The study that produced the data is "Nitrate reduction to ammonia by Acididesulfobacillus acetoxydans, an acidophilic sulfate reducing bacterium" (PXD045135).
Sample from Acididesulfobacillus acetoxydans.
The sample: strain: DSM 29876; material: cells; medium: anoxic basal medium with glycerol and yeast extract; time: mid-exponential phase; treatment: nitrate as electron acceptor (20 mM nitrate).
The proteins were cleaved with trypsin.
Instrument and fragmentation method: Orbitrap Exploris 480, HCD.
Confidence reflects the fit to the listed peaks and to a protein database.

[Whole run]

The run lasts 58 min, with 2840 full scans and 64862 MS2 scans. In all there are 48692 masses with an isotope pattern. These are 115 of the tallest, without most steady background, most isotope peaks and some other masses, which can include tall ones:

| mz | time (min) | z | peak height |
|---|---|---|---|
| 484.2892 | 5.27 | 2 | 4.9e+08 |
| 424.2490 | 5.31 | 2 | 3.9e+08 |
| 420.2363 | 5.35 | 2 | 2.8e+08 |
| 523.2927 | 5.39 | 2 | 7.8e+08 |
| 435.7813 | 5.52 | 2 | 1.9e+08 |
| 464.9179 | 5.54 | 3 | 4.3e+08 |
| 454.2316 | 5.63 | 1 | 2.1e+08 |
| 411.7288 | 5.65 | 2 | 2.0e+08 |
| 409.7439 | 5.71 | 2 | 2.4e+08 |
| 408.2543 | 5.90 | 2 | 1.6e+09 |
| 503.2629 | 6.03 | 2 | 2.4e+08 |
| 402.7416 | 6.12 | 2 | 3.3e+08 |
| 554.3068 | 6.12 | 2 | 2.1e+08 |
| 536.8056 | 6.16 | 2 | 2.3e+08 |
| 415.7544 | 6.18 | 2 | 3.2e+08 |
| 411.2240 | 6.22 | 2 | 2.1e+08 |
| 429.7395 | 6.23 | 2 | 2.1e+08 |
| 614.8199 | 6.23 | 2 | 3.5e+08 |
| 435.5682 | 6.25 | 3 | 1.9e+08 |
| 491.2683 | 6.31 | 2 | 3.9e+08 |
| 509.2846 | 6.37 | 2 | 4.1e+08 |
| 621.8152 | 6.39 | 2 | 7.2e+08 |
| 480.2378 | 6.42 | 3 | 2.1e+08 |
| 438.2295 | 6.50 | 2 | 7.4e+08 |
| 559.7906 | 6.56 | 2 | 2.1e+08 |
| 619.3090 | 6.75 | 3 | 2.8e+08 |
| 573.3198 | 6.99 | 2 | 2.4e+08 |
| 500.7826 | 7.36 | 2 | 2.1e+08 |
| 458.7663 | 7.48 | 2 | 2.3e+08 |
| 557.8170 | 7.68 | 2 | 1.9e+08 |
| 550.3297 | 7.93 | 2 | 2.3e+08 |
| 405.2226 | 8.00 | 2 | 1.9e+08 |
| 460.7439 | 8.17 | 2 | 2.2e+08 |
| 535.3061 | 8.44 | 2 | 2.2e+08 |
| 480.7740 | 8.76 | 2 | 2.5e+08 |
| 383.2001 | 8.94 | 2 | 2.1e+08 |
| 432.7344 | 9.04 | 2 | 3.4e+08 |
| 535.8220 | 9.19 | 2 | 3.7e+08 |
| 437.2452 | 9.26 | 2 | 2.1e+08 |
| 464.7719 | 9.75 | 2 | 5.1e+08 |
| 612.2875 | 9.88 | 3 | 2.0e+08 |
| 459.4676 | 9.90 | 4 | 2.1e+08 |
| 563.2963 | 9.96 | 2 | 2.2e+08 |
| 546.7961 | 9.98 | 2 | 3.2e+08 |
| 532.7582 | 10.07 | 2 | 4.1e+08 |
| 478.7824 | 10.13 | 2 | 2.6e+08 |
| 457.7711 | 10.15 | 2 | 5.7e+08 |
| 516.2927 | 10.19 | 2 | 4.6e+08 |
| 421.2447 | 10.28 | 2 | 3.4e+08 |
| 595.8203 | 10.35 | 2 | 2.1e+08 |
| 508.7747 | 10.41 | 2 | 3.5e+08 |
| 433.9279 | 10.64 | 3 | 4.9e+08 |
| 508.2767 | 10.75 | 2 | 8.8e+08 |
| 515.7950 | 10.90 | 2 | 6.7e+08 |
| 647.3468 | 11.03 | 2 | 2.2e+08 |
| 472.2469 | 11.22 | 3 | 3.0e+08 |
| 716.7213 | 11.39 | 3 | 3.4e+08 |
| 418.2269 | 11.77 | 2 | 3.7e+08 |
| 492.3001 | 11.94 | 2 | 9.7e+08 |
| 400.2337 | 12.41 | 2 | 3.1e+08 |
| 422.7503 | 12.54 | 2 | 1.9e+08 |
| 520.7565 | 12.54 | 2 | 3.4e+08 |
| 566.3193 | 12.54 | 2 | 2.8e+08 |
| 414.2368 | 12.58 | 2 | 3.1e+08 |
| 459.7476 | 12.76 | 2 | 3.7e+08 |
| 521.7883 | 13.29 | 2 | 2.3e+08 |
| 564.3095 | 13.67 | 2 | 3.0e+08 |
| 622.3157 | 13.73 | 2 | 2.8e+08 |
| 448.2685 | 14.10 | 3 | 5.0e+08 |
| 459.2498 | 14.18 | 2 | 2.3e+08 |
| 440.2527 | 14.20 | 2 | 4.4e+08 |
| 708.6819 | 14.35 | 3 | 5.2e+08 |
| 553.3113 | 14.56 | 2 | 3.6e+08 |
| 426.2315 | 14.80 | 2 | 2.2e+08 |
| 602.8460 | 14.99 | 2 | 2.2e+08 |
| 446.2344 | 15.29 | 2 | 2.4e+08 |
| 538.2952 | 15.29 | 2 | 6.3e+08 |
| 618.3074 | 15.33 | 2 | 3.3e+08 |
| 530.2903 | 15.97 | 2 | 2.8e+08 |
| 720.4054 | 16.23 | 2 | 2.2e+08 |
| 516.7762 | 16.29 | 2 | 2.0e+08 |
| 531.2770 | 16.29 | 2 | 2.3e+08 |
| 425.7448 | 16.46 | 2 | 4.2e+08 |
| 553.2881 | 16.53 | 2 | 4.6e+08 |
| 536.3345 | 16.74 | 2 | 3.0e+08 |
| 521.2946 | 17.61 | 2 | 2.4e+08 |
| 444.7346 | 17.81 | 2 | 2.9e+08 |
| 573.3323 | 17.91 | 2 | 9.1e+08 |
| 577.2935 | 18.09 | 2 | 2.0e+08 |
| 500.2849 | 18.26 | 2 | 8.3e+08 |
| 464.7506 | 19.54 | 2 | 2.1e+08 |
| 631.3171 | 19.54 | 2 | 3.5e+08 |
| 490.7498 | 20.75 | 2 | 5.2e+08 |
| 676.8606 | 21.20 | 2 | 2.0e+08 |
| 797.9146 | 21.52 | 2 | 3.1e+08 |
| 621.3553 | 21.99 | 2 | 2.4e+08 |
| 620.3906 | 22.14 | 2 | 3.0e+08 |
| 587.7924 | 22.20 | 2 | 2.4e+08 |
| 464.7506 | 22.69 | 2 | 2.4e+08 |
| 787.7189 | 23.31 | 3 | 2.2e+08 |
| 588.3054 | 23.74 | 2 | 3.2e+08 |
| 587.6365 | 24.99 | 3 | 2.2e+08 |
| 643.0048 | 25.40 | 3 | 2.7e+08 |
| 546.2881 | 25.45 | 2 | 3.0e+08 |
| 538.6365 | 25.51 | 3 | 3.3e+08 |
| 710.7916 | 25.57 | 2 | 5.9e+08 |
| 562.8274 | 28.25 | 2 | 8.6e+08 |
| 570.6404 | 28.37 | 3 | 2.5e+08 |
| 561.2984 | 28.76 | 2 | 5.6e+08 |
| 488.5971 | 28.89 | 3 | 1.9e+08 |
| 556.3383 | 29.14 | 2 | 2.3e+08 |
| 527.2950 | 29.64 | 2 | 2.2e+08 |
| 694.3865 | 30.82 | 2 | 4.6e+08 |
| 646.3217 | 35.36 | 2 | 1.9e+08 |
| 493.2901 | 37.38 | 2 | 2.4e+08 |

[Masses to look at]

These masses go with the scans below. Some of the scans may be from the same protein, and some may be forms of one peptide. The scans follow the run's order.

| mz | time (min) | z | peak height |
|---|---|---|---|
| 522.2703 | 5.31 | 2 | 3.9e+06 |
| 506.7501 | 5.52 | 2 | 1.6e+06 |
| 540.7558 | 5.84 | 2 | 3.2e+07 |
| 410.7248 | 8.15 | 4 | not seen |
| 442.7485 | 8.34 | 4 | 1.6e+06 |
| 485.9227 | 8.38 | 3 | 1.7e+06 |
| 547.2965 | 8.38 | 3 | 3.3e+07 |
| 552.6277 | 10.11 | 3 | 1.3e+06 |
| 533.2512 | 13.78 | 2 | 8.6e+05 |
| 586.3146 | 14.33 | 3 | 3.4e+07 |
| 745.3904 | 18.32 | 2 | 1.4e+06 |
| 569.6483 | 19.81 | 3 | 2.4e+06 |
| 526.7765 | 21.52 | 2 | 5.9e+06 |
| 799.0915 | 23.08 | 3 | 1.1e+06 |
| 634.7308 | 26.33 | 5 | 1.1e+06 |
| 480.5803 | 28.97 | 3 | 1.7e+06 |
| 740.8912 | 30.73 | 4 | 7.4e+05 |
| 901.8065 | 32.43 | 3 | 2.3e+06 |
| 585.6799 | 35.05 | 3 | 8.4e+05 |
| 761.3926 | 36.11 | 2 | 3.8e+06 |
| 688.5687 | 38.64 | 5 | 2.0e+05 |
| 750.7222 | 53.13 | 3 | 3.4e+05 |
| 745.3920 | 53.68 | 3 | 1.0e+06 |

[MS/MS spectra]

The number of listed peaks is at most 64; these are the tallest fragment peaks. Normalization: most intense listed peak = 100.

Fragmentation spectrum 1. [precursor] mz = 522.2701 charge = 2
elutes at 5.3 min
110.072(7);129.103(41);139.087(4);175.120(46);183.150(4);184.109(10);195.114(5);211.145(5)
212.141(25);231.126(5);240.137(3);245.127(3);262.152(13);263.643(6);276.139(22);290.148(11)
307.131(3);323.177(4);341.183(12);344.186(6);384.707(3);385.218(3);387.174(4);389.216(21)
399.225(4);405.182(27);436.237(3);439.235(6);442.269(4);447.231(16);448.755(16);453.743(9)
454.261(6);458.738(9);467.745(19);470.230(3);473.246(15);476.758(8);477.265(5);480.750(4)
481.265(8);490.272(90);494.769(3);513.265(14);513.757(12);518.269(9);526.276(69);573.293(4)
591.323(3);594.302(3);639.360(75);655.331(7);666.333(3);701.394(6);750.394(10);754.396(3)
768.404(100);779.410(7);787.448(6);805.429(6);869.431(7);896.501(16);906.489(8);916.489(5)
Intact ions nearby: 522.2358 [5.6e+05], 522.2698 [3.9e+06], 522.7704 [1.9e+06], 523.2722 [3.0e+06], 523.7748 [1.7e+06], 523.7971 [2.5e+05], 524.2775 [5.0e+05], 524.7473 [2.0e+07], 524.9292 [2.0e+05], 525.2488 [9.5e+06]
What each peak is:
ion	m/z
y1 +R	175.120
y2 +D	290.148
y3 +V	389.216
y4 +H	526.276
y4++	263.643
y5 +I	639.360
y6 +E	768.404
y6++	384.707
y7 +K	896.501
y7++	448.755
b2 +M[Oxidation]K	276.139
b3 +E	405.182
b4 +I	518.269
b5 +H	655.331
b6 +V	754.396
b7 +D	869.431
y6-H2O	750.394
b2-CH4SO	212.141
b3-CH4SO	341.183
b3-H2O	387.174
b7-CH4SO	805.429
a4	490.272
precursor-H2O++	513.265
precursor-NH3++	513.757
immonium H	110.072
Best candidate: M[Oxidation]KEIHVDR 99%

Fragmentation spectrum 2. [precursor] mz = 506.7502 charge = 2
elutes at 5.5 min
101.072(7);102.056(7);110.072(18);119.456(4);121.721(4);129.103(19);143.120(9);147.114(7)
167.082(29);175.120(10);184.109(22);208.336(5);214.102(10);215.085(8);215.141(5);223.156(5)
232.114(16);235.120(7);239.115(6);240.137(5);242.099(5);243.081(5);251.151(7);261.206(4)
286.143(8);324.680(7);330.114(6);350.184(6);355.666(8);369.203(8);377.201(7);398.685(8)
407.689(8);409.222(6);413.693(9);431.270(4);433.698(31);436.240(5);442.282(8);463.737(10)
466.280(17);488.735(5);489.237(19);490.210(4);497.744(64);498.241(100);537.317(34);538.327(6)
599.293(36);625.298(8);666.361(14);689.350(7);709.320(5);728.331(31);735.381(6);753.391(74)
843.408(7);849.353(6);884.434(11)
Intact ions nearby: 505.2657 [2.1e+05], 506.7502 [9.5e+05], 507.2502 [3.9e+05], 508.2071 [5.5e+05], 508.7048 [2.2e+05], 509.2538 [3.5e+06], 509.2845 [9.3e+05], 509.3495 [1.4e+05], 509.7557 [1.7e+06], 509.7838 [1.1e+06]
What each peak is:
ion	m/z
y1 +K	147.114
y3 +YR	466.280
y4 +A	537.317
y5 +E	666.361
y6 +S	753.391
y6++	377.201
y7 +M	884.434
b7++	433.698
y1-H2O	129.103
y5-H2O++	324.680
y6-H2O	735.381
b2-H2O	242.099
b2-NH3	243.081
b3-NH3	330.114
b7-NH3	849.353
a1	101.072
a2	232.114
precursor-H2O++	497.744
precursor-NH3++	498.241
immonium E	102.056
Best candidate: QMSEAYRK 99%

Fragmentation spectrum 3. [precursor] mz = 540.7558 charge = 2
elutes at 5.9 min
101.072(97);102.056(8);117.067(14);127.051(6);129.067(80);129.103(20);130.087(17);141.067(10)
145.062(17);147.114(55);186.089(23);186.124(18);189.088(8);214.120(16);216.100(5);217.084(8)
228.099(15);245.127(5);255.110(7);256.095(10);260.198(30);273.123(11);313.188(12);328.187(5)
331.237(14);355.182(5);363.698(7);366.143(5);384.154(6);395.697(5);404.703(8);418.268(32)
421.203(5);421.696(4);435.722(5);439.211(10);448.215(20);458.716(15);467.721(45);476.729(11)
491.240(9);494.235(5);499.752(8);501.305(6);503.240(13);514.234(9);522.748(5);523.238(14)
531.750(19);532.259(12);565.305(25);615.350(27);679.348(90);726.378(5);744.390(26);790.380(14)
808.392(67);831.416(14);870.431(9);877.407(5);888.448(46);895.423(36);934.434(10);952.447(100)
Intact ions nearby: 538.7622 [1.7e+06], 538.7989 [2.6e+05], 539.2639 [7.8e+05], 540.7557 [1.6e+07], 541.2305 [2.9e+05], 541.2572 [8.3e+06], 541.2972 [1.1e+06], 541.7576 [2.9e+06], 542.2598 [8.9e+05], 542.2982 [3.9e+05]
What each peak is:
ion	m/z
y1 +K	147.114
y2 +L	260.198
y3 +A	331.237
y4 +S	418.268
y5 +M[Oxidation]	565.305
y6 +N	679.348
y7 +E	808.392
y7++	404.703
y8 +S	895.423
y8++	448.215
y9 +G	952.447
y9++	476.729
b2 +GA	129.067
b3 +G	186.089
b4 +S	273.123
y1-H2O	129.103
y1-NH3	130.087
y5-CH4SO	501.305
y6-CH4SO	615.350
y7-CH4SO	744.390
y7-H2O	790.380
y7-H2O++	395.697
y8-H2O	877.407
y8-H2O++	439.211
y9-CH4SO	888.448
y9-H2O	934.434
y9-H2O++	467.721
y10-H2O++	503.240
b4-H2O	255.110
b5-H2O	384.154
a2	101.072
a4	245.127
precursor-H2O++	531.750
internal-GS-CO	117.067
internal-GS-H2O	127.051
internal-GS	145.062
internal-SE-CO	189.088
internal-AGS	216.100
internal-SE	217.084
immonium E	102.056
Best candidate: GAGSENM[Oxidation]SALK 99%

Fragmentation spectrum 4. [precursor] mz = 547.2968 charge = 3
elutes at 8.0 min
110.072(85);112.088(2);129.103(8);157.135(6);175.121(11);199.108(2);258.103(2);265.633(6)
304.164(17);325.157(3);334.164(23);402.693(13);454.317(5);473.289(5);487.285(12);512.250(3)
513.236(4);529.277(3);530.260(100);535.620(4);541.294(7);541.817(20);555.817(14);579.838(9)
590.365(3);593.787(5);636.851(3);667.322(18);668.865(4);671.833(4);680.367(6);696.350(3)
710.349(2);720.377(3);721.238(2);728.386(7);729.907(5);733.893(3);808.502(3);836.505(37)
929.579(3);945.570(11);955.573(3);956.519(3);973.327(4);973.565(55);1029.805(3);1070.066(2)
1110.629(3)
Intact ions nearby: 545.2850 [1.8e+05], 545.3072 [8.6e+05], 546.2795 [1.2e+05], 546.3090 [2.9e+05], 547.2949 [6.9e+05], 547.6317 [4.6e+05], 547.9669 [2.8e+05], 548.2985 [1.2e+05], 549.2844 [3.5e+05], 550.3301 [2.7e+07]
What each peak is:
ion	m/z
y1 +R	175.121
y2 +E	304.164
y4 +PE	530.260
y4++	265.633
y5 +H	667.322
y5++	334.164
y6++ +H	402.693
y10++	593.787
y11++ +R	671.833
y12++ +L	728.386
b4	454.317
b8	836.505
b9 +H	973.565
b9++	487.285
b10 +H	1110.629
b10++	555.817
b12++ +PE	668.865
y4-H2O	512.250
y4-NH3	513.236
y5-H2O++	325.157
a2	157.135
a9	945.570
precursor-H2O+++	541.294
immonium H	110.072
immonium R-NH3	112.088
Best candidate: ALLRPVGEHHPEER 99%

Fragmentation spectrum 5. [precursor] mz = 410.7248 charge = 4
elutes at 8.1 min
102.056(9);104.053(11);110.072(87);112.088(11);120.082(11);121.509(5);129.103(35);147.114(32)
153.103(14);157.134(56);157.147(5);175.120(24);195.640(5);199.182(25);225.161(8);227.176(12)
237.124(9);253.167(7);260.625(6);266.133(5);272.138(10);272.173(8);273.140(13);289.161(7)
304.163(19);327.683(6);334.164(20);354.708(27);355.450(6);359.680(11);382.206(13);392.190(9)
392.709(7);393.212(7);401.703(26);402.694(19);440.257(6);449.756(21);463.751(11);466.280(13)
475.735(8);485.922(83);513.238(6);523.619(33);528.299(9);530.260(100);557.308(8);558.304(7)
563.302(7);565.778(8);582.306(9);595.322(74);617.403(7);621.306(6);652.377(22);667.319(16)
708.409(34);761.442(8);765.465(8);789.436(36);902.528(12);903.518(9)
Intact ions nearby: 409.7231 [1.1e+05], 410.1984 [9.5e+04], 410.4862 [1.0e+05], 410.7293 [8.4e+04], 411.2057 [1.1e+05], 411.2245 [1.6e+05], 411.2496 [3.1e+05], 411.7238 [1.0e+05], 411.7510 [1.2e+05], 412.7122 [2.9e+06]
Same neutral mass as scan 4, in a different charge state and at about the same time. Shared peaks include that scan's y1, y2, y4, y5, y5++ and y6++.
What each peak is:
ion	m/z
y1 +R	175.120
y2 +E	304.163
y4 +PE	530.260
y5 +H	667.319
y5++	334.164
y6++ +H	402.694
y12+++	485.922
y13+++ +L	523.619
y4-NH3	513.238
a2	157.134
internal-LL-CO	199.182
internal-LL	227.176
immonium E	102.056
immonium H	110.072
immonium R-NH3	112.088
Best candidate: ALLRPVGEHHPEER 99%

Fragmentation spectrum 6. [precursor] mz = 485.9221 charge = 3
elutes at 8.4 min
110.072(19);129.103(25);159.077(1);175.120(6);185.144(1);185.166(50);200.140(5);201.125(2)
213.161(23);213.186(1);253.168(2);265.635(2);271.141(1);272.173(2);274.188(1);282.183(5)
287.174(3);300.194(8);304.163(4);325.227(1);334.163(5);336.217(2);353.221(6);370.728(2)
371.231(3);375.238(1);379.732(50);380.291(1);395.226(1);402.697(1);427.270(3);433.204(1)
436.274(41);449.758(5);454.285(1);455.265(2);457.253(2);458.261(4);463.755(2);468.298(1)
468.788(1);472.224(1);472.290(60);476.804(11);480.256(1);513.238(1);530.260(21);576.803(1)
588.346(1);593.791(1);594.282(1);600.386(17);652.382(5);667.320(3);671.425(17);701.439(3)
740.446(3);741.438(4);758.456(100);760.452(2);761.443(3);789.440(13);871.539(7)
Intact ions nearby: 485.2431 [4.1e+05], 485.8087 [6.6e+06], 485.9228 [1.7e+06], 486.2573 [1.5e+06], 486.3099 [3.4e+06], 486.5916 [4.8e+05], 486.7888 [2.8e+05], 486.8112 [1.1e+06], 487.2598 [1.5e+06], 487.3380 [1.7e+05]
Relative to scan 4, the neutral mass is about 184.12 Da lighter. The two peak together, so the shorter may have broken off the longer in the ion source. Recurring here: scan 4's y1, y2, y4, y4++, y5, y5++, y6++ and y10++. Moved by the same mass, divided by the ion's charge: scan 4's b8 to 652.382 (b6 here), b9 to 789.440 (b7 here), b9++ to 395.226 (b7++ here), b10++ to 463.755 (b8++ here), b12++ to 576.803 (b10++ here).
What each peak is:
ion	m/z
y1 +R	175.120
y2 +E	304.163
y3 +E	433.204
y4 +P	530.260
y4++	265.635
y5 +H	667.320
y5++	334.163
y6++ +H	402.697
y10++	593.791
b6	652.382
b7 +H	789.440
b7++	395.226
b8++ +H	463.755
b10++ +PE	576.803
y4-NH3	513.238
b2-NH3	253.168
a7	761.443
immonium H	110.072
Best candidate: LRPVGEHHPEER 99%

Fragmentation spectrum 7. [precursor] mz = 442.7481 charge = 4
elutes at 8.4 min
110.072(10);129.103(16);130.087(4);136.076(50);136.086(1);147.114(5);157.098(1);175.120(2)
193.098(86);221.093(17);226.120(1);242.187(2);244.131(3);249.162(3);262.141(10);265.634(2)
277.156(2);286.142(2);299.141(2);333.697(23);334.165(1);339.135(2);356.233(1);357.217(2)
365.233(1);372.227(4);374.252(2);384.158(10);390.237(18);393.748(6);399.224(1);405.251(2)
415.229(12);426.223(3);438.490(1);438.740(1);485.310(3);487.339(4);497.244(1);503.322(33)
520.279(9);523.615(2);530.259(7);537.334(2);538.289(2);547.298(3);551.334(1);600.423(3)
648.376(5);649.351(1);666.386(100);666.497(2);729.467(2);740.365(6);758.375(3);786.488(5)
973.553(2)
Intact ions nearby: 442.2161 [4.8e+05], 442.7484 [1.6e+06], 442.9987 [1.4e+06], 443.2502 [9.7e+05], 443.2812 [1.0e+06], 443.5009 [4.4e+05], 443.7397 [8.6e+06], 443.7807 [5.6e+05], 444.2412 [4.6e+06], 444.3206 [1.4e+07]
Relative to scan 5, this peptide measures about 128.09 Da heavier. Recurring here: scan 5's y1, y4, y5++ and y13+++.
What each peak is:
ion	m/z
y1 +R	175.120
y4 +PEE	530.259
y4++	265.634
y5++ +H	334.165
y13+++	523.615
y14+++ +A	547.298
b10++	551.334
precursor-NH3++++	438.490
immonium H	110.072
precursor-NH3++++ iso1	438.740
Best candidate: KALLRPVGEHHPEER 90%
Apparently also in the isolation window: VGELIAKR, charge 2, m/z 443.28; its peaks: b2 157.098, b3 286.142, y3 374.252, b4 399.224, y4 487.339, y5 600.423, y6 729.467, y7 786.488

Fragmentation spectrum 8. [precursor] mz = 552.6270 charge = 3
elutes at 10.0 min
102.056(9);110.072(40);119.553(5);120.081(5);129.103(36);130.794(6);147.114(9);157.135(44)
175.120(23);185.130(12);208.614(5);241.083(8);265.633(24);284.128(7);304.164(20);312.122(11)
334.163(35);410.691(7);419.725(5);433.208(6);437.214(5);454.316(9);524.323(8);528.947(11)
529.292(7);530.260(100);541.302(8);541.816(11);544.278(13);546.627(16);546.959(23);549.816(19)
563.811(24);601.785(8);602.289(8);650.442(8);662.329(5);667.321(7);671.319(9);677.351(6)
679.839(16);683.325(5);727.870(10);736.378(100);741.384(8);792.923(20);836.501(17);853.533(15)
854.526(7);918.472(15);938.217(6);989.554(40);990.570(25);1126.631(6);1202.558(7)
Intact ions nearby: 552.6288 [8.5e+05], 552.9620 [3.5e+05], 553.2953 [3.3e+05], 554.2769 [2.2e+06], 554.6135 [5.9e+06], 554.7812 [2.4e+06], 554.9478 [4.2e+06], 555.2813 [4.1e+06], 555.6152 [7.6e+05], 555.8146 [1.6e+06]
Compared with scan 5, the neutral mass is about 15.99 Da heavier. Recurring here: that scan's y1, y2, y4, y5 and y5++. Moved by the same mass, divided by the ion's charge: scan 5's y6++ to 410.691, y13+++ to 528.947.
What each peak is:
ion	m/z
y1 +R	175.120
y2 +E	304.164
y3 +E	433.208
y4 +P	530.260
y4++	265.633
y5 +H	667.321
y5++	334.163
y6++ +H[Oxidation]	410.691
y10	1202.558
y10++	601.785
y11++ +R	679.839
y12++ +L	736.378
y13++ +L	792.923
y13+++	528.947
b2 +AL	185.130
b4 +LR	454.316
b6 +PV	650.442
b8 +GE	836.501
b9 +H[Oxidation]	989.554
b10 +H	1126.631
b10++	563.811
b13++ +PEE	741.384
y11-NH3++	671.319
y12-NH3++	727.870
a2	157.135
precursor-H2O+++	546.627
precursor-NH3+++	546.959
immonium E	102.056
immonium H	110.072
y10++ iso1	602.289
Best candidate: ALLRPVGEH[Oxidation]HPEER 90%

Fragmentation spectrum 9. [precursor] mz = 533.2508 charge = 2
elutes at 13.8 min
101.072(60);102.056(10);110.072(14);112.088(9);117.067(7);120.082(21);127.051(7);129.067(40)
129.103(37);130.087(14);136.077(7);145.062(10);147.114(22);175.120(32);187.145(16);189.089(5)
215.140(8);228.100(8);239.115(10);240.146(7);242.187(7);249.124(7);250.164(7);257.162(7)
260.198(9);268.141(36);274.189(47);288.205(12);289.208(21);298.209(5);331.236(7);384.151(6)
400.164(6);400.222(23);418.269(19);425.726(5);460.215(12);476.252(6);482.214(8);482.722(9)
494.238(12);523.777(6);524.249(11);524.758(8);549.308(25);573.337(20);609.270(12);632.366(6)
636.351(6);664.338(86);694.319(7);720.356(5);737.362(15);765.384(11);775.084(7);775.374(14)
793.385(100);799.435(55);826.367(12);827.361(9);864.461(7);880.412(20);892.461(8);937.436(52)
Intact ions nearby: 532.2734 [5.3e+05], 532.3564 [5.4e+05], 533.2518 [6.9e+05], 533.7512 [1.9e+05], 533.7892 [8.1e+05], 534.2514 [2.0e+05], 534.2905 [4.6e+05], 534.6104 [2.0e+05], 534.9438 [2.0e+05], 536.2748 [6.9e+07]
Relative to scan 3, the neutral mass is about 15.01 Da lighter. Recurring here: that scan's b2, y1, y2, y3 and y4. Shifted by that mass: that scan's y6 to 664.338, y7 to 793.385, y8 to 880.412, y9 to 937.436.
What each peak is:
ion	m/z
y1 +K	147.114
y2 +L	260.198
y3 +A	331.236
y4 +S	418.269
y5 +M	549.308
y6 +N[Deamidated]	664.338
y7 +E	793.385
y8 +S	880.412
y9 +G	937.436
b2 +GA	129.067
y1-H2O	129.103
y1-NH3	130.087
y2-H2O	242.187
y7-H2O	775.374
y9-H2O++	460.215
b5-H2O	384.151
a2	101.072
precursor-H2O++	524.249
internal-GS-CO	117.067
internal-GS-H2O	127.051
internal-GS	145.062
immonium E	102.056
Best candidate: GAGSEN[Deamidated]MSALK 99%

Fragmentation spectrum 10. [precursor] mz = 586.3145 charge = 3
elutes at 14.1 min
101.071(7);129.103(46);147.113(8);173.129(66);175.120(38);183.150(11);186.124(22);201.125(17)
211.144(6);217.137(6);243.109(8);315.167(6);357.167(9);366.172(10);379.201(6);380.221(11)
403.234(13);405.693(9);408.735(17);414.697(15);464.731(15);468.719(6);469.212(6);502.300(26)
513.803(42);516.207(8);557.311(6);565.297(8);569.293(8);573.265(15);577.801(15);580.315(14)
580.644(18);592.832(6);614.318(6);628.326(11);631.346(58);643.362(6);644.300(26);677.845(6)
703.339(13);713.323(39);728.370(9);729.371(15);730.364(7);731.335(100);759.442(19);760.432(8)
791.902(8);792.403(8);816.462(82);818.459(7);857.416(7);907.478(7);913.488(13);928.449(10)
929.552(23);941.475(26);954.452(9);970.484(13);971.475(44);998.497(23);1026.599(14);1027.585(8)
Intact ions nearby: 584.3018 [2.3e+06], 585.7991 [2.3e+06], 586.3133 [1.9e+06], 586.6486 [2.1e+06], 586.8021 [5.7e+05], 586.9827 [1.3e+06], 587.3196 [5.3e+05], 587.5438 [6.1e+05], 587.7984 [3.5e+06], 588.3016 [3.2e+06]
What each peak is:
ion	m/z
y1 +R	175.120
y3 +LD	403.234
y4 +V	502.300
y5 +E	631.346
y6 +K	759.442
y6++	380.221
y7 +G	816.462
y7++	408.735
y8 +L	929.552
y9 +P	1026.599
y9++	513.803
y10++ +S	557.311
y11++ +A	592.832
b5	573.265
b6 +A	644.300
b7 +S	731.335
b7++	366.172
b8++ +P	414.697
b9 +L	941.475
b10 +G	998.497
b12++ +KE	628.326
b13++ +V	677.845
b15++ +LD	791.902
y5-NH3	614.318
b7-H2O	713.323
b7-H2O++	357.167
b8-H2O++	405.693
a7	703.339
precursor-H2O+++	580.315
precursor-NH3+++	580.644
internal-PL-CO	183.150
internal-GK	186.124
internal-PL	211.144
internal-GKE	315.167
b15++ iso1	792.403
Best candidate: ARESEASPLGKEVLDR 99%

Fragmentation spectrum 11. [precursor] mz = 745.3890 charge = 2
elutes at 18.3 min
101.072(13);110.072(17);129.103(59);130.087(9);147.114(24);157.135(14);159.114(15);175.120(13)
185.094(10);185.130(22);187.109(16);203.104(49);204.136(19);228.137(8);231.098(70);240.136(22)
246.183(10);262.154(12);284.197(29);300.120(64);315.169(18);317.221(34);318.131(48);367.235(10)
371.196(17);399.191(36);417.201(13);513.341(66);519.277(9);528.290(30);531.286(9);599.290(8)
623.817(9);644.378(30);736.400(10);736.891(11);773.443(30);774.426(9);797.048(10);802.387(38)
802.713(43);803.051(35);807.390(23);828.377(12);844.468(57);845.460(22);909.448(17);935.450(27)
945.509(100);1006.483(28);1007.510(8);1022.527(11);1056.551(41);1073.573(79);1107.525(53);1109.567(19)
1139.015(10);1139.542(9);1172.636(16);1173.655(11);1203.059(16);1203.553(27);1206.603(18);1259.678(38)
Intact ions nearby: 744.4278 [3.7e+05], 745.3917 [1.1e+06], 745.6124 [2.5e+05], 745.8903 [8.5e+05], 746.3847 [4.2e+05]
What each peak is:
ion	m/z
y1 +K	147.114
y2 +V	246.183
y3 +A	317.221
y5 +PV	513.341
y6 +M	644.378
y7 +E	773.443
y8 +A	844.468
y9 +T	945.509
y10 +Q	1073.573
y11 +V	1172.636
y12 +S	1259.678
b2 +TE	231.098
b3 +S	318.131
b4 +V	417.201
y1-H2O	129.103
y1-NH3	130.087
y10-NH3	1056.551
y10-H2O++	528.290
b3-H2O	300.120
b4-H2O	399.191
b8-H2O	828.377
a2	203.104
internal-SV-CO	159.114
internal-SV	187.109
internal-VQ	228.137
internal-SVQ	315.169
internal-PVAV	367.235
immonium Q	101.072
Best candidate: TESVQTAEMPVAVK 99%
Apparently also in the isolation window: ALVVTAQSDETISR, charge 2, m/z 745.40; its peaks: y1 175.120, b2 185.130, y2 262.154, b3 284.197, y7 807.390, y8 935.450, y9 1006.483, y11 1206.603

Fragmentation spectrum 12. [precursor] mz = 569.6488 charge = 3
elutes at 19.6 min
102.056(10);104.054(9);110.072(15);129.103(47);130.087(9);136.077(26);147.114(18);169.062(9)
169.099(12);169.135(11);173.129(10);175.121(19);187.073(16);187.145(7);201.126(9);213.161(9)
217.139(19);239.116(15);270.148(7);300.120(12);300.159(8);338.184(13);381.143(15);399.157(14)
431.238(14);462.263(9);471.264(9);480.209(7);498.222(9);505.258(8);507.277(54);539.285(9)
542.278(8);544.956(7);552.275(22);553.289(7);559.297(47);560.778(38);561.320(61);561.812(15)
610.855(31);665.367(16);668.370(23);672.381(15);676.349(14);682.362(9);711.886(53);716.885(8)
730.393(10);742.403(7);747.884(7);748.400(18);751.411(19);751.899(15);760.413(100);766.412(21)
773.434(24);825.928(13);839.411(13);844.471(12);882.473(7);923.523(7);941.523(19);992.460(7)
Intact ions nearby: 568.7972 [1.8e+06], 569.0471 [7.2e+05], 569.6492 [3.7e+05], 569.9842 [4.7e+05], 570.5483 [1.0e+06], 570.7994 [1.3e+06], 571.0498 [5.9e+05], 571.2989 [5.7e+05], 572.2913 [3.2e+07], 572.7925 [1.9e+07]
What each peak is:
ion	m/z
y1 +R	175.121
y4 +ANA	431.238
y5 +Q	559.297
y6 +I	672.381
y7 +T	773.434
y8 +A	844.471
y9 +P	941.523
y9++	471.264
b2 +TH	239.116
b3 +V	338.184
b5 +VD	552.275
b6 +L	665.367
b7 +T	766.412
y5-NH3	542.278
y9-H2O	923.523
y9-H2O++	462.263
b7-H2O	748.400
internal-TPA	270.148
immonium H	110.072
Best candidate: THVVDLTPATIQANAR 99%

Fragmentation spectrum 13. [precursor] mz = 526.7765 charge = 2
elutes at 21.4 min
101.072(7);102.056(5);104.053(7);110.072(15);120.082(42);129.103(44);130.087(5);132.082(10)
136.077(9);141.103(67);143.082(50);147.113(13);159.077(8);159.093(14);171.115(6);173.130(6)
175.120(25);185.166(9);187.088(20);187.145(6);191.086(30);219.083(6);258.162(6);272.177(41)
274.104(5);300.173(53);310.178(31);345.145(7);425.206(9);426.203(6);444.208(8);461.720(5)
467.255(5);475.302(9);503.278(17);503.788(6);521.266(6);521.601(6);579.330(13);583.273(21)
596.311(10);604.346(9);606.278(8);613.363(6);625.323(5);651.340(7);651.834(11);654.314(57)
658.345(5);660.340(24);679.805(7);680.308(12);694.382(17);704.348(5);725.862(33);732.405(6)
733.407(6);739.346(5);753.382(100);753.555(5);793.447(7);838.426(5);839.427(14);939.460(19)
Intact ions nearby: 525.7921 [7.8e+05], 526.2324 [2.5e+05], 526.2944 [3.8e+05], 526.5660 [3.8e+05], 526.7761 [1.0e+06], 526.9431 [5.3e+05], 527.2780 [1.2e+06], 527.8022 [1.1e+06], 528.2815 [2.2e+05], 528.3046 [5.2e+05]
What each peak is:
ion	m/z
y1 +K	147.113
y2 +Y	310.178
y3 +D	425.206
y5 +SA	583.273
y6 +A	654.314
y7 +V	753.382
y8 +W	939.460
b2 +LW	300.173
y1-H2O	129.103
y1-NH3	130.087
y8-NH3++	461.720
a2	272.177
internal-SAD	274.104
internal-ASAD	345.145
immonium Y	136.077
immonium W	159.093
Best candidate: LWVASADYK 99%

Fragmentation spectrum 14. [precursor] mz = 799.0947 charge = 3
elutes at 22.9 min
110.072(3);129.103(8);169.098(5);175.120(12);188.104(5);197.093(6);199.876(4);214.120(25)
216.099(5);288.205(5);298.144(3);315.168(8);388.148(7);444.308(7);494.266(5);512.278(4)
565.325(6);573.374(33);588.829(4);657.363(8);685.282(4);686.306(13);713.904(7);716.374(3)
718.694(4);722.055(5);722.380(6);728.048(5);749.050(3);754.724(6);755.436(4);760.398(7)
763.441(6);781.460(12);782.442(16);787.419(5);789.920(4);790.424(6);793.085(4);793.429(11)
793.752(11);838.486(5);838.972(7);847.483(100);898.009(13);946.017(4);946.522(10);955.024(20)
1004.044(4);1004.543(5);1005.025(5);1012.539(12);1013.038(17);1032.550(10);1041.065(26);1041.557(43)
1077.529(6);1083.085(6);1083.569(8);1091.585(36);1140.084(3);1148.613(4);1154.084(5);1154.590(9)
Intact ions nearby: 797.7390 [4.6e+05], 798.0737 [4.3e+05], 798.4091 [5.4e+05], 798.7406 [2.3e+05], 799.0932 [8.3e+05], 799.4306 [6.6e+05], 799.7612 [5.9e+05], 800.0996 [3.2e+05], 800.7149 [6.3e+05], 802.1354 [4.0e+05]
What each peak is:
ion	m/z
y1 +R	175.120
y2 +I	288.205
y3 +R	444.308
y10++	588.829
y11++ +H	657.363
y12++ +I	713.904
y13++ +V	763.441
y15++ +PA	847.483
y16++ +T	898.009
y17++ +N	955.024
y18++ +D	1012.539
y19++ +G	1041.065
y20++ +T	1091.585
y21++ +N	1148.613
b2 +VN	214.120
b3 +T	315.168
y15-H2O++	838.486
y15-NH3++	838.972
y17-H2O++	946.017
y17-NH3++	946.522
y18-NH3++	1004.044
y19-NH3++	1032.550
y21-NH3++	1140.084
b2-NH3	197.093
b3-NH3	298.144
b7-NH3	685.282
precursor-H2O+++	793.085
precursor-NH3+++	793.429
internal-PA	169.098
internal-NT-CO	188.104
internal-NT	216.099
internal-NTGD	388.148
immonium H	110.072
y18-NH3++ iso1	1004.543
y18++ iso1	1013.038
Best candidate: VNTGDNTPAVIHYNIVAGDRIR 99%

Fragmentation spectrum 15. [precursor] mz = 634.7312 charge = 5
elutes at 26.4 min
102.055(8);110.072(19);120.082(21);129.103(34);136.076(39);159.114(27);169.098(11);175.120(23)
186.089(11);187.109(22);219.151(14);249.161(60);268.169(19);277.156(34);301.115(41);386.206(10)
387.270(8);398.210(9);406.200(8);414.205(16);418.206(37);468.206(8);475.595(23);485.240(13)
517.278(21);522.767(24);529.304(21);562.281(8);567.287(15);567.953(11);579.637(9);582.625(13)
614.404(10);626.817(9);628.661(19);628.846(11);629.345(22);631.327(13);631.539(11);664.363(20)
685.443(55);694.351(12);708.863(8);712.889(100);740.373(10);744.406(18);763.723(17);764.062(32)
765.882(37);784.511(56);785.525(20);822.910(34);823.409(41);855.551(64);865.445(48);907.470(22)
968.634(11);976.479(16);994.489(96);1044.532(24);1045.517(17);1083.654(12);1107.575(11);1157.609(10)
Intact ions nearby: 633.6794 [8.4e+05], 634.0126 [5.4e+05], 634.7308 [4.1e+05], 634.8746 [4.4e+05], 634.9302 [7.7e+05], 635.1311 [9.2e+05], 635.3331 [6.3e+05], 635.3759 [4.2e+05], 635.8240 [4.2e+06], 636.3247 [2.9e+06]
What each peak is:
ion	m/z
y1 +R	175.120
y4 +AGD	418.206
y5 +V	517.278
y7 +NI	744.406
y8 +Y	907.470
y9++ +H	522.767
y10 +I	1157.609
y11++ +V	628.846
y12++ +A	664.363
y13++ +P	712.889
y13+++	475.595
b2 +SV	187.109
b5 +VKD	529.304
b11++	629.345
b14++ +TGD	765.882
b15++ +N	822.910
b16+++ +T	582.625
b2-H2O	169.098
b3-H2O	268.169
a2	159.114
precursor-NH3^5	631.327
immonium H	110.072
immonium F	120.082
immonium Y	136.076
b15++ iso1	823.409
Best candidate: SVVKDPFDRVNTGDNTPAVIHYNIVAGDR 99%

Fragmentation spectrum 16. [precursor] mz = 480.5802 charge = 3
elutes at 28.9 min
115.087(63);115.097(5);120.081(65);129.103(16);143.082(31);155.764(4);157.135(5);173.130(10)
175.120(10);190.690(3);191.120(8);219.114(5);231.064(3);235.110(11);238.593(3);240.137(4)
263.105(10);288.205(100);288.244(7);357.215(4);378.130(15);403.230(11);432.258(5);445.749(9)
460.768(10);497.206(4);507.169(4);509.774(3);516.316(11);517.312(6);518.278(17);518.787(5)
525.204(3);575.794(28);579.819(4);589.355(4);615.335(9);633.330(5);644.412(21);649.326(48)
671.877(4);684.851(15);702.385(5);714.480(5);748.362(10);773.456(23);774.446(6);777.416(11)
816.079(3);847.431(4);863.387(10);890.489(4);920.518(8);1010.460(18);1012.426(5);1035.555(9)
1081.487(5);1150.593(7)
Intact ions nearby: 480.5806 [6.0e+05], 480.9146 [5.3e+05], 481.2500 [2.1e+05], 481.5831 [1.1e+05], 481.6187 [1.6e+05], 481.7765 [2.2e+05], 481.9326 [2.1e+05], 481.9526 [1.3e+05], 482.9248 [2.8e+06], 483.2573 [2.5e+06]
What each peak is:
ion	m/z
y1 +R	175.120
y2 +I	288.205
y3 +D	403.230
y4 +L	516.316
y5 +K	644.412
y6 +E	773.456
y7 +F	920.518
y7++	460.768
y8 +D	1035.555
y8++	518.278
y9 +D	1150.593
y9++	575.794
y10++ +F	649.326
y11++ +A	684.851
b2 +AA	143.082
a2	115.087
internal-AF-CO	191.120
internal-AF	219.114
internal-DD	231.064
internal-FD-CO	235.110
internal-FD	263.105
internal-KLD	357.215
internal-FDD	378.130
internal-FDDF	525.204
immonium F	120.081
Best candidate: AAFDDFEKLDIR 99%

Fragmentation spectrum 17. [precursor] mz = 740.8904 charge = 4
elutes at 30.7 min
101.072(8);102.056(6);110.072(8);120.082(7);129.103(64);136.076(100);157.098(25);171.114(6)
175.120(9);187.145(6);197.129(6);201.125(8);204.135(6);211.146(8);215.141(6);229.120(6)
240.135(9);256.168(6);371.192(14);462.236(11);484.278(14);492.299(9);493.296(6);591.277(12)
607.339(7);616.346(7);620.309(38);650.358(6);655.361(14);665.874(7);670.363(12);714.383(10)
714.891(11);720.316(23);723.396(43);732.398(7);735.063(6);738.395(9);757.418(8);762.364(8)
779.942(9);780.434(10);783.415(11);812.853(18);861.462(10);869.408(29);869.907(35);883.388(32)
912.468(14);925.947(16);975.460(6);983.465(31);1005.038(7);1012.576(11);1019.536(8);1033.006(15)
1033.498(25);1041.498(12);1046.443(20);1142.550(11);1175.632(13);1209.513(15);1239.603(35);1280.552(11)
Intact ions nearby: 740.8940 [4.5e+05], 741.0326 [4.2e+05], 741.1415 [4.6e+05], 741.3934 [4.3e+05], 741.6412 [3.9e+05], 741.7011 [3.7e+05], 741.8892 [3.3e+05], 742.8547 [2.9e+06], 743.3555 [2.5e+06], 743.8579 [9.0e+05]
What each peak is:
ion	m/z
y1 +R	175.120
y4 +GFL	492.299
y5 +Y	655.361
y6 +Q	783.415
y7 +E	912.468
y8 +E	1041.498
y9 +T	1142.550
y10 +P	1239.603
y10++	620.309
b11++	616.346
b12++ +V	665.874
b13++ +D	723.396
b14++ +L	779.942
b15++ +Y	861.462
b2-H2O	240.135
b11-H2O++	607.339
b13-H2O++	714.383
b13-NH3++	714.891
a1	102.056
immonium Q	101.072
immonium H	110.072
immonium F	120.082
immonium Y	136.076
Best candidate: EKLVNHPLTAQVDLYPTEEQYGFLR 98%
Apparently also in the isolation window: GVVDILTDKAYYYEENGSGK, charge 3, m/z 741.03; its peaks: b2 157.098, y2 204.135, b3 256.168, b4 371.192, y5 462.236, b5 484.278, y6 591.277, y7 720.316, y8 883.388, b10 1012.576, y9 1046.443, b11 1175.632, y10 1209.513, y11 1280.552

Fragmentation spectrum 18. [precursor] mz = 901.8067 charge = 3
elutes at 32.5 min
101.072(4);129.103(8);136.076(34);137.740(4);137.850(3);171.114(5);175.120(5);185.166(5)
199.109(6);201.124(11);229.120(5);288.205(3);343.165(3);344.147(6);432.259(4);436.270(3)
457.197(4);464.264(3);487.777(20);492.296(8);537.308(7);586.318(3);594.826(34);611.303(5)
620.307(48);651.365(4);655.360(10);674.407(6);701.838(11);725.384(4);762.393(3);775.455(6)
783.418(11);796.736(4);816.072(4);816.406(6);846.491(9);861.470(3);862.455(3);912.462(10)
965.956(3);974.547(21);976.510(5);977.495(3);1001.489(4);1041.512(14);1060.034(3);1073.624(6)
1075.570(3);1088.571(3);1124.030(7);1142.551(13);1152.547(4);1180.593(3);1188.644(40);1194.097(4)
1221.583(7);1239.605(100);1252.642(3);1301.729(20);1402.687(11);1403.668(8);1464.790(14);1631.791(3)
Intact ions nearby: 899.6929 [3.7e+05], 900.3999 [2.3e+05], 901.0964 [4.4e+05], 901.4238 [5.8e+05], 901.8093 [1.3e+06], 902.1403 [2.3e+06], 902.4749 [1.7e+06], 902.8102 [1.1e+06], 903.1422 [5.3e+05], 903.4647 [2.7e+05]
Compared with scan 17, this peptide measures about 257.13 Da lighter. The peaks in common include that scan's y4, y5, y6, y7, y8, y9, y10 and y10++. Moved by the same mass, divided by the ion's charge: scan 17's b11++ to 487.777 (b9++ here), b12++ to 537.308 (b10++ here), b13++ to 594.826 (b11++ here), b14++ to 651.365 (b12++ here).
What each peak is:
ion	m/z
y1 +R	175.120
y2 +L	288.205
y4 +GF	492.296
y5 +Y	655.360
y6 +Q	783.418
y7 +E	912.462
y8 +E	1041.512
y9 +T	1142.551
y10 +P	1239.605
y10++	620.307
y11 +Y	1402.687
y11++	701.838
b4	464.264
b6 +PL	674.407
b7 +T	775.455
b8 +A	846.491
b9 +Q	974.547
b9++	487.777
b10 +V	1073.624
b10++	537.308
b11 +D	1188.644
b11++	594.826
b12 +L	1301.729
b12++	651.365
b13 +Y	1464.790
y10-H2O	1221.583
y10-H2O++	611.303
y20-NH3++	1180.593
b11-NH3++	586.318
a2	185.166
a4	436.270
internal-PT-CO	171.114
internal-PT	199.109
internal-DL-CO	201.124
internal-DL	229.120
internal-QVD	343.165
internal-PTEE	457.197
immonium Q	101.072
immonium Y	136.076
Best candidate: LVNHPLTAQVDLYPTEEQYGFLR 99%

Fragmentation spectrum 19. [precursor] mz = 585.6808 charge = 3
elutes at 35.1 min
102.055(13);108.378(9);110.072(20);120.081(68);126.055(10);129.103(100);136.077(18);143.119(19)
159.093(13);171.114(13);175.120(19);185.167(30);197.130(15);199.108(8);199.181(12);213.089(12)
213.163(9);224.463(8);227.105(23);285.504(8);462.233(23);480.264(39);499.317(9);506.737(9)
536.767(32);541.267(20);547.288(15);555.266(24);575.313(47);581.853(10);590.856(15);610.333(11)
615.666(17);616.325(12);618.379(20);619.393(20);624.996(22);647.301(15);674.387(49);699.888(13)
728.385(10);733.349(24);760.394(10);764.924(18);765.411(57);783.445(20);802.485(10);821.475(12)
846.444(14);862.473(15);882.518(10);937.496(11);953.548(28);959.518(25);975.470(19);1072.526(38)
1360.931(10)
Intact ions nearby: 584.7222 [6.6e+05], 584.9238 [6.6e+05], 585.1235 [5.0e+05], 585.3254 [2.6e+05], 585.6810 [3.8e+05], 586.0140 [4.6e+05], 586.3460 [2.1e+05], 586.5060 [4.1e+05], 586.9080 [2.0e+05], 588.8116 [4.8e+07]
What each peak is:
ion	m/z
y1 +R	175.120
y4 +ESA	462.233
y5 +L	575.313
y6 +V	674.387
y7 +K	802.485
y14++	764.924
y15++ +L	821.475
b7	783.445
b8 +V	882.518
b9 +A	953.548
b11++ +KV	590.856
b11-H2O++	581.853
a2	199.181
immonium E	102.055
Best candidate: ILDLRGDVAKVLESAR 99%

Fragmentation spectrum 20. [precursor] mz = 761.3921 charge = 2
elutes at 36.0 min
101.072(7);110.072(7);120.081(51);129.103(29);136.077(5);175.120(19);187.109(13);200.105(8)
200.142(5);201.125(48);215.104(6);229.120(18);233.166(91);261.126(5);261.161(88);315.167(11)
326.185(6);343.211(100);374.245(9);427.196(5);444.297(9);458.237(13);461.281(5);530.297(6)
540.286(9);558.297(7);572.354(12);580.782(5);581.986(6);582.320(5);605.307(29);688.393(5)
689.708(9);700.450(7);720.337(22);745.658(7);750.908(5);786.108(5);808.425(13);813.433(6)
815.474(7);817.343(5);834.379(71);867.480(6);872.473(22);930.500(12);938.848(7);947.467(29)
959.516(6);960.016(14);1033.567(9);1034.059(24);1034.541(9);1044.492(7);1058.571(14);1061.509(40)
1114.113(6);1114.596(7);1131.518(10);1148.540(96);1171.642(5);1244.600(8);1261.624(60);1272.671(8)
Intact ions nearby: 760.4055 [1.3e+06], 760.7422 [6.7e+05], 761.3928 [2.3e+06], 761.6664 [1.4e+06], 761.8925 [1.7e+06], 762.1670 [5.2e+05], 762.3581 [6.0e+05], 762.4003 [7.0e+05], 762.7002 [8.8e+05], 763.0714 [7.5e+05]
What each peak is:
ion	m/z
y1 +R	175.120
y3 +PA	343.211
y4 +D	458.237
y5 +F	605.307
y6 +D	720.337
y7 +N	834.379
y8 +L	947.467
y9 +N	1061.509
y10 +S	1148.540
y11 +L	1261.624
b2 +FL	261.161
b3 +L	374.245
b4 +S	461.281
y3-NH3	326.185
y7-NH3	817.343
y10-NH3	1131.518
y11-NH3	1244.600
b5-NH3	558.297
a2	233.166
internal-LS	201.125
internal-LSN	315.167
immonium F	120.081
Best candidate: FLLSNLNDFDPAR 99%
Apparently also in the isolation window: DIAQLM[Oxidation]KAEGLIKDVETIQDDKQGVIR, charge 4, m/z 761.42; its peaks: b2 229.120, y4 444.297, y5 572.354, y6 700.450, y7 815.474, y8 930.500, y9 1058.571, y10 1171.642

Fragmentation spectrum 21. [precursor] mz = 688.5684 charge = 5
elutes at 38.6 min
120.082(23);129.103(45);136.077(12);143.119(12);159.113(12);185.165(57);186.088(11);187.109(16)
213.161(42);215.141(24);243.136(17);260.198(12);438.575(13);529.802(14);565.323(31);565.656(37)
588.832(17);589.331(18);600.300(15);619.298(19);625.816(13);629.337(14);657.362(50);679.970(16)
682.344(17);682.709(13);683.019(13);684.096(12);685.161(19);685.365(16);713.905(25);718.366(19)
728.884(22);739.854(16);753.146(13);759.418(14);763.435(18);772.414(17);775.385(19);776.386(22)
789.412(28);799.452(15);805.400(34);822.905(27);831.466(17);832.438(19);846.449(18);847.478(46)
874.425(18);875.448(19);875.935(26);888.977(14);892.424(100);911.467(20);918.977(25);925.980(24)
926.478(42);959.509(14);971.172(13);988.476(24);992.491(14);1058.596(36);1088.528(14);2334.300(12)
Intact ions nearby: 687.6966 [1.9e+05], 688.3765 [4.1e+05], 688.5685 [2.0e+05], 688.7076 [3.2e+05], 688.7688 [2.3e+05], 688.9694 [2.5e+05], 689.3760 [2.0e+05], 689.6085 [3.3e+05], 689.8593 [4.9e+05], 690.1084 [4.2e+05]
Against scan 15, the neutral mass is about 269.19 Da heavier. Recurring here: that scan's b2, b11++ and b15++. Moved by the same mass, divided by the ion's charge: that scan's y9++ to 657.362 (y11++ here), y11++ to 763.435 (y13++ here), y13++ to 847.478 (y15++ here), y13+++ to 565.323 (y15+++ here).
What each peak is:
ion	m/z
y10++	588.832
y11++ +H	657.362
y11+++	438.575
y12++ +I	713.905
y13++ +V	763.435
y15++ +PA	847.478
y15+++	565.323
b2 +SV	187.109
b11++	629.337
b15++	822.905
a2	159.113
precursor-NH3^5	685.161
immonium F	120.082
immonium Y	136.077
y15+++ iso1	565.656
y10++ iso1	589.331
precursor-NH3^5 iso1	685.365
Best candidate: SVVKDPFDRVNTGDNTPAVIHYNIVAGDRIR 90%
Apparently also in the isolation window: VLVEKFDIGGISSVEDDLK, charge 3, m/z 688.38; its peaks: b2 213.161, y2 260.198, y5 619.298, y6 718.366, y7 805.400, b7 831.466, y8 892.424, b10 1058.596

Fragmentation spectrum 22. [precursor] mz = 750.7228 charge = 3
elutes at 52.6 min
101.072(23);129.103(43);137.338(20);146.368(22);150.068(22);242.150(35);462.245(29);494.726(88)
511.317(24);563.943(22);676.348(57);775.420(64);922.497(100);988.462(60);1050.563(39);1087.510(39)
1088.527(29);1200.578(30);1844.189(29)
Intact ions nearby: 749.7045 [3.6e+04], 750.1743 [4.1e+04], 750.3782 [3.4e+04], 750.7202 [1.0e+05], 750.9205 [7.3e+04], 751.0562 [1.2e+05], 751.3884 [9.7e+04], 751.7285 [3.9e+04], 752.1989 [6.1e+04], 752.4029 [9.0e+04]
What each peak is:
ion	m/z
y6	676.348
y7 +V	775.420
y8 +F	922.497
y9 +Q	1050.563
b10++	494.726
b11 +V	1087.510
b12 +L	1200.578
y1-H2O	129.103
internal-LQ	242.150
immonium Q	101.072
Best candidate: M[Oxidation]GKPSDGLEGVLQFVVDTVDK 90%

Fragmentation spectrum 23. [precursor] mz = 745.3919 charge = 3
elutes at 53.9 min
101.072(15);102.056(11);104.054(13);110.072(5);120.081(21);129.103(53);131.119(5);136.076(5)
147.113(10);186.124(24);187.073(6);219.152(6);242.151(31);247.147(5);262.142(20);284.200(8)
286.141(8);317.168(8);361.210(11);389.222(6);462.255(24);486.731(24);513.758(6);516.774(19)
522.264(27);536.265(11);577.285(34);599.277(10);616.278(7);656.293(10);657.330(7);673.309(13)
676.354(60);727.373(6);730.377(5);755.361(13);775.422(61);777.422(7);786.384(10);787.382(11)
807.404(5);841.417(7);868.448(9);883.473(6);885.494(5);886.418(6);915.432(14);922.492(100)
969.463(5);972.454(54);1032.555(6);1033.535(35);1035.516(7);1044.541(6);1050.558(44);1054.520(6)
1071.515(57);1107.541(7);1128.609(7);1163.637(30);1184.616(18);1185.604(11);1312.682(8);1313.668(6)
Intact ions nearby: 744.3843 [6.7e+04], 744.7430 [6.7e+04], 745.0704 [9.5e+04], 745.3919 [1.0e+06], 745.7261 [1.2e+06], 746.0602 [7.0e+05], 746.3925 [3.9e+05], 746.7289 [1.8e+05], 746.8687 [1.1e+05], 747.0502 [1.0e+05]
Compared with scan 22, this peptide measures about 15.99 Da lighter. Shared peaks include scan 22's y6, y7, y8 and y9. Shifted by that mass, divided by the ion's charge: that scan's b10++ to 486.731, b11 to 1071.515.
What each peak is:
ion	m/z
y1 +K	147.113
y2 +D	262.142
y3 +V	361.210
y4 +T	462.255
y5 +D	577.285
y6 +V	676.354
y7 +V	775.422
y8 +F	922.492
y9 +Q	1050.558
y10 +L	1163.637
b3 +MGK	317.168
b6 +PSD	616.278
b7 +G	673.309
b8 +L	786.384
b9 +E	915.432
b10 +G	972.454
b10++	486.731
b11 +V	1071.515
b11++	536.265
b12 +L	1184.616
b13 +Q	1312.682
b14++ +F	730.377
b20++	1044.541
y1-H2O	129.103
y9-H2O	1032.555
y9-NH3	1033.535
y9-H2O++	516.774
b20-H2O++	1035.516
internal-GK	186.124
internal-EG	187.073
internal-FV-CO	219.152
internal-LQ	242.151
internal-FV	247.147
internal-DGL	286.141
internal-LQF	389.222
immonium Q	101.072
immonium E	102.056
immonium M	104.054
immonium F	120.081
Best candidate: MGKPSDGLEGVLQFVVDTVDK 99%

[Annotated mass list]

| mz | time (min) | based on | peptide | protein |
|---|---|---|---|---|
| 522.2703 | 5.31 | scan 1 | M[Oxidation]KEIHVDR | Fumarate hydratase (A0A8S0W653) |
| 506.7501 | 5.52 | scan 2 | QMSEAYRK | ileS |
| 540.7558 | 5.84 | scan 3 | GAGSENM[Oxidation]SALK | Fumarate hydratase (A0A8S0W653) |
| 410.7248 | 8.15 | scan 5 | ALLRPVGEHHPEER | Fumarate hydratase (A0A8S0W653) |
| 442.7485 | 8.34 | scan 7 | KALLRPVGEHHPEER | Fumarate hydratase (A0A8S0W653) |
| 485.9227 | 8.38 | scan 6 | LRPVGEHHPEER | Fumarate hydratase (A0A8S0W653) |
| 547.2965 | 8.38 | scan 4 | ALLRPVGEHHPEER | Fumarate hydratase (A0A8S0W653) |
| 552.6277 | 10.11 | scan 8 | ALLRPVGEH[Oxidation]HPEER | Fumarate hydratase (A0A8S0W653) |
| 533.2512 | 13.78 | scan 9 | GAGSEN[Deamidated]MSALK | Fumarate hydratase (A0A8S0W653) |
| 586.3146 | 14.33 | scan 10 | ARESEASPLGKEVLDR | Fumarate hydratase (A0A8S0W653) |
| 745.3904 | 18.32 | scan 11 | TESVQTAEMPVAVK | ileS |
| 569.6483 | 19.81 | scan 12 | THVVDLTPATIQANAR | nagB |
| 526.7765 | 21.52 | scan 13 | LWVASADYK | ileS |
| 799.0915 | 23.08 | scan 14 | VNTGDNTPAVIHYNIVAGDRIR | Fumarate hydratase (A0A8S0W653) |
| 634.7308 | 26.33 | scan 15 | SVVKDPFDRVNTGDNTPAVIHYNIVAGDR | Fumarate hydratase (A0A8S0W653) |
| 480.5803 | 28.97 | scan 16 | AAFDDFEKLDIR | Export-related chaperone protein CsaA (A0A8S0Y214) |
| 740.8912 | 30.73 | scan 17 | EKLVNHPLTAQVDLYPTEEQYGFLR | ileS |
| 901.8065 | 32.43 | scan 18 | LVNHPLTAQVDLYPTEEQYGFLR | ileS |
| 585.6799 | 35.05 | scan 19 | ILDLRGDVAKVLESAR | ileS |
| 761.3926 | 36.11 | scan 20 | FLLSNLNDFDPAR | ileS |
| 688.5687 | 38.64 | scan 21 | SVVKDPFDRVNTGDNTPAVIHYNIVAGDRIR | Fumarate hydratase (A0A8S0W653) |
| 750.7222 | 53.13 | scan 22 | M[Oxidation]GKPSDGLEGVLQFVVDTVDK | Fumarate hydratase (A0A8S0W653) |
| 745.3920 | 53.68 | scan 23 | MGKPSDGLEGVLQFVVDTVDK | Fumarate hydratase (A0A8S0W653) |

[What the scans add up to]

- Scans 1, 3, 4, 5, 6, 7, 8, 9, 10, 14, 15, 21, 22 and 23: 10 peptides of Fumarate hydratase (DEACI_0125, A0A8S0W653). These scans cover residues 1-8, 35-50, 109-139, 146-177 and 205-219 of its 285 residues.
- Scans 2, 11, 13, 17, 18, 19 and 20: 7 peptides of Isoleucine--tRNA ligase (ileS, A0A8S0W560). These scans cover residues 619-627, 639-646, 653-665, 776-789, 803-818 and 820-844 of its 924 residues.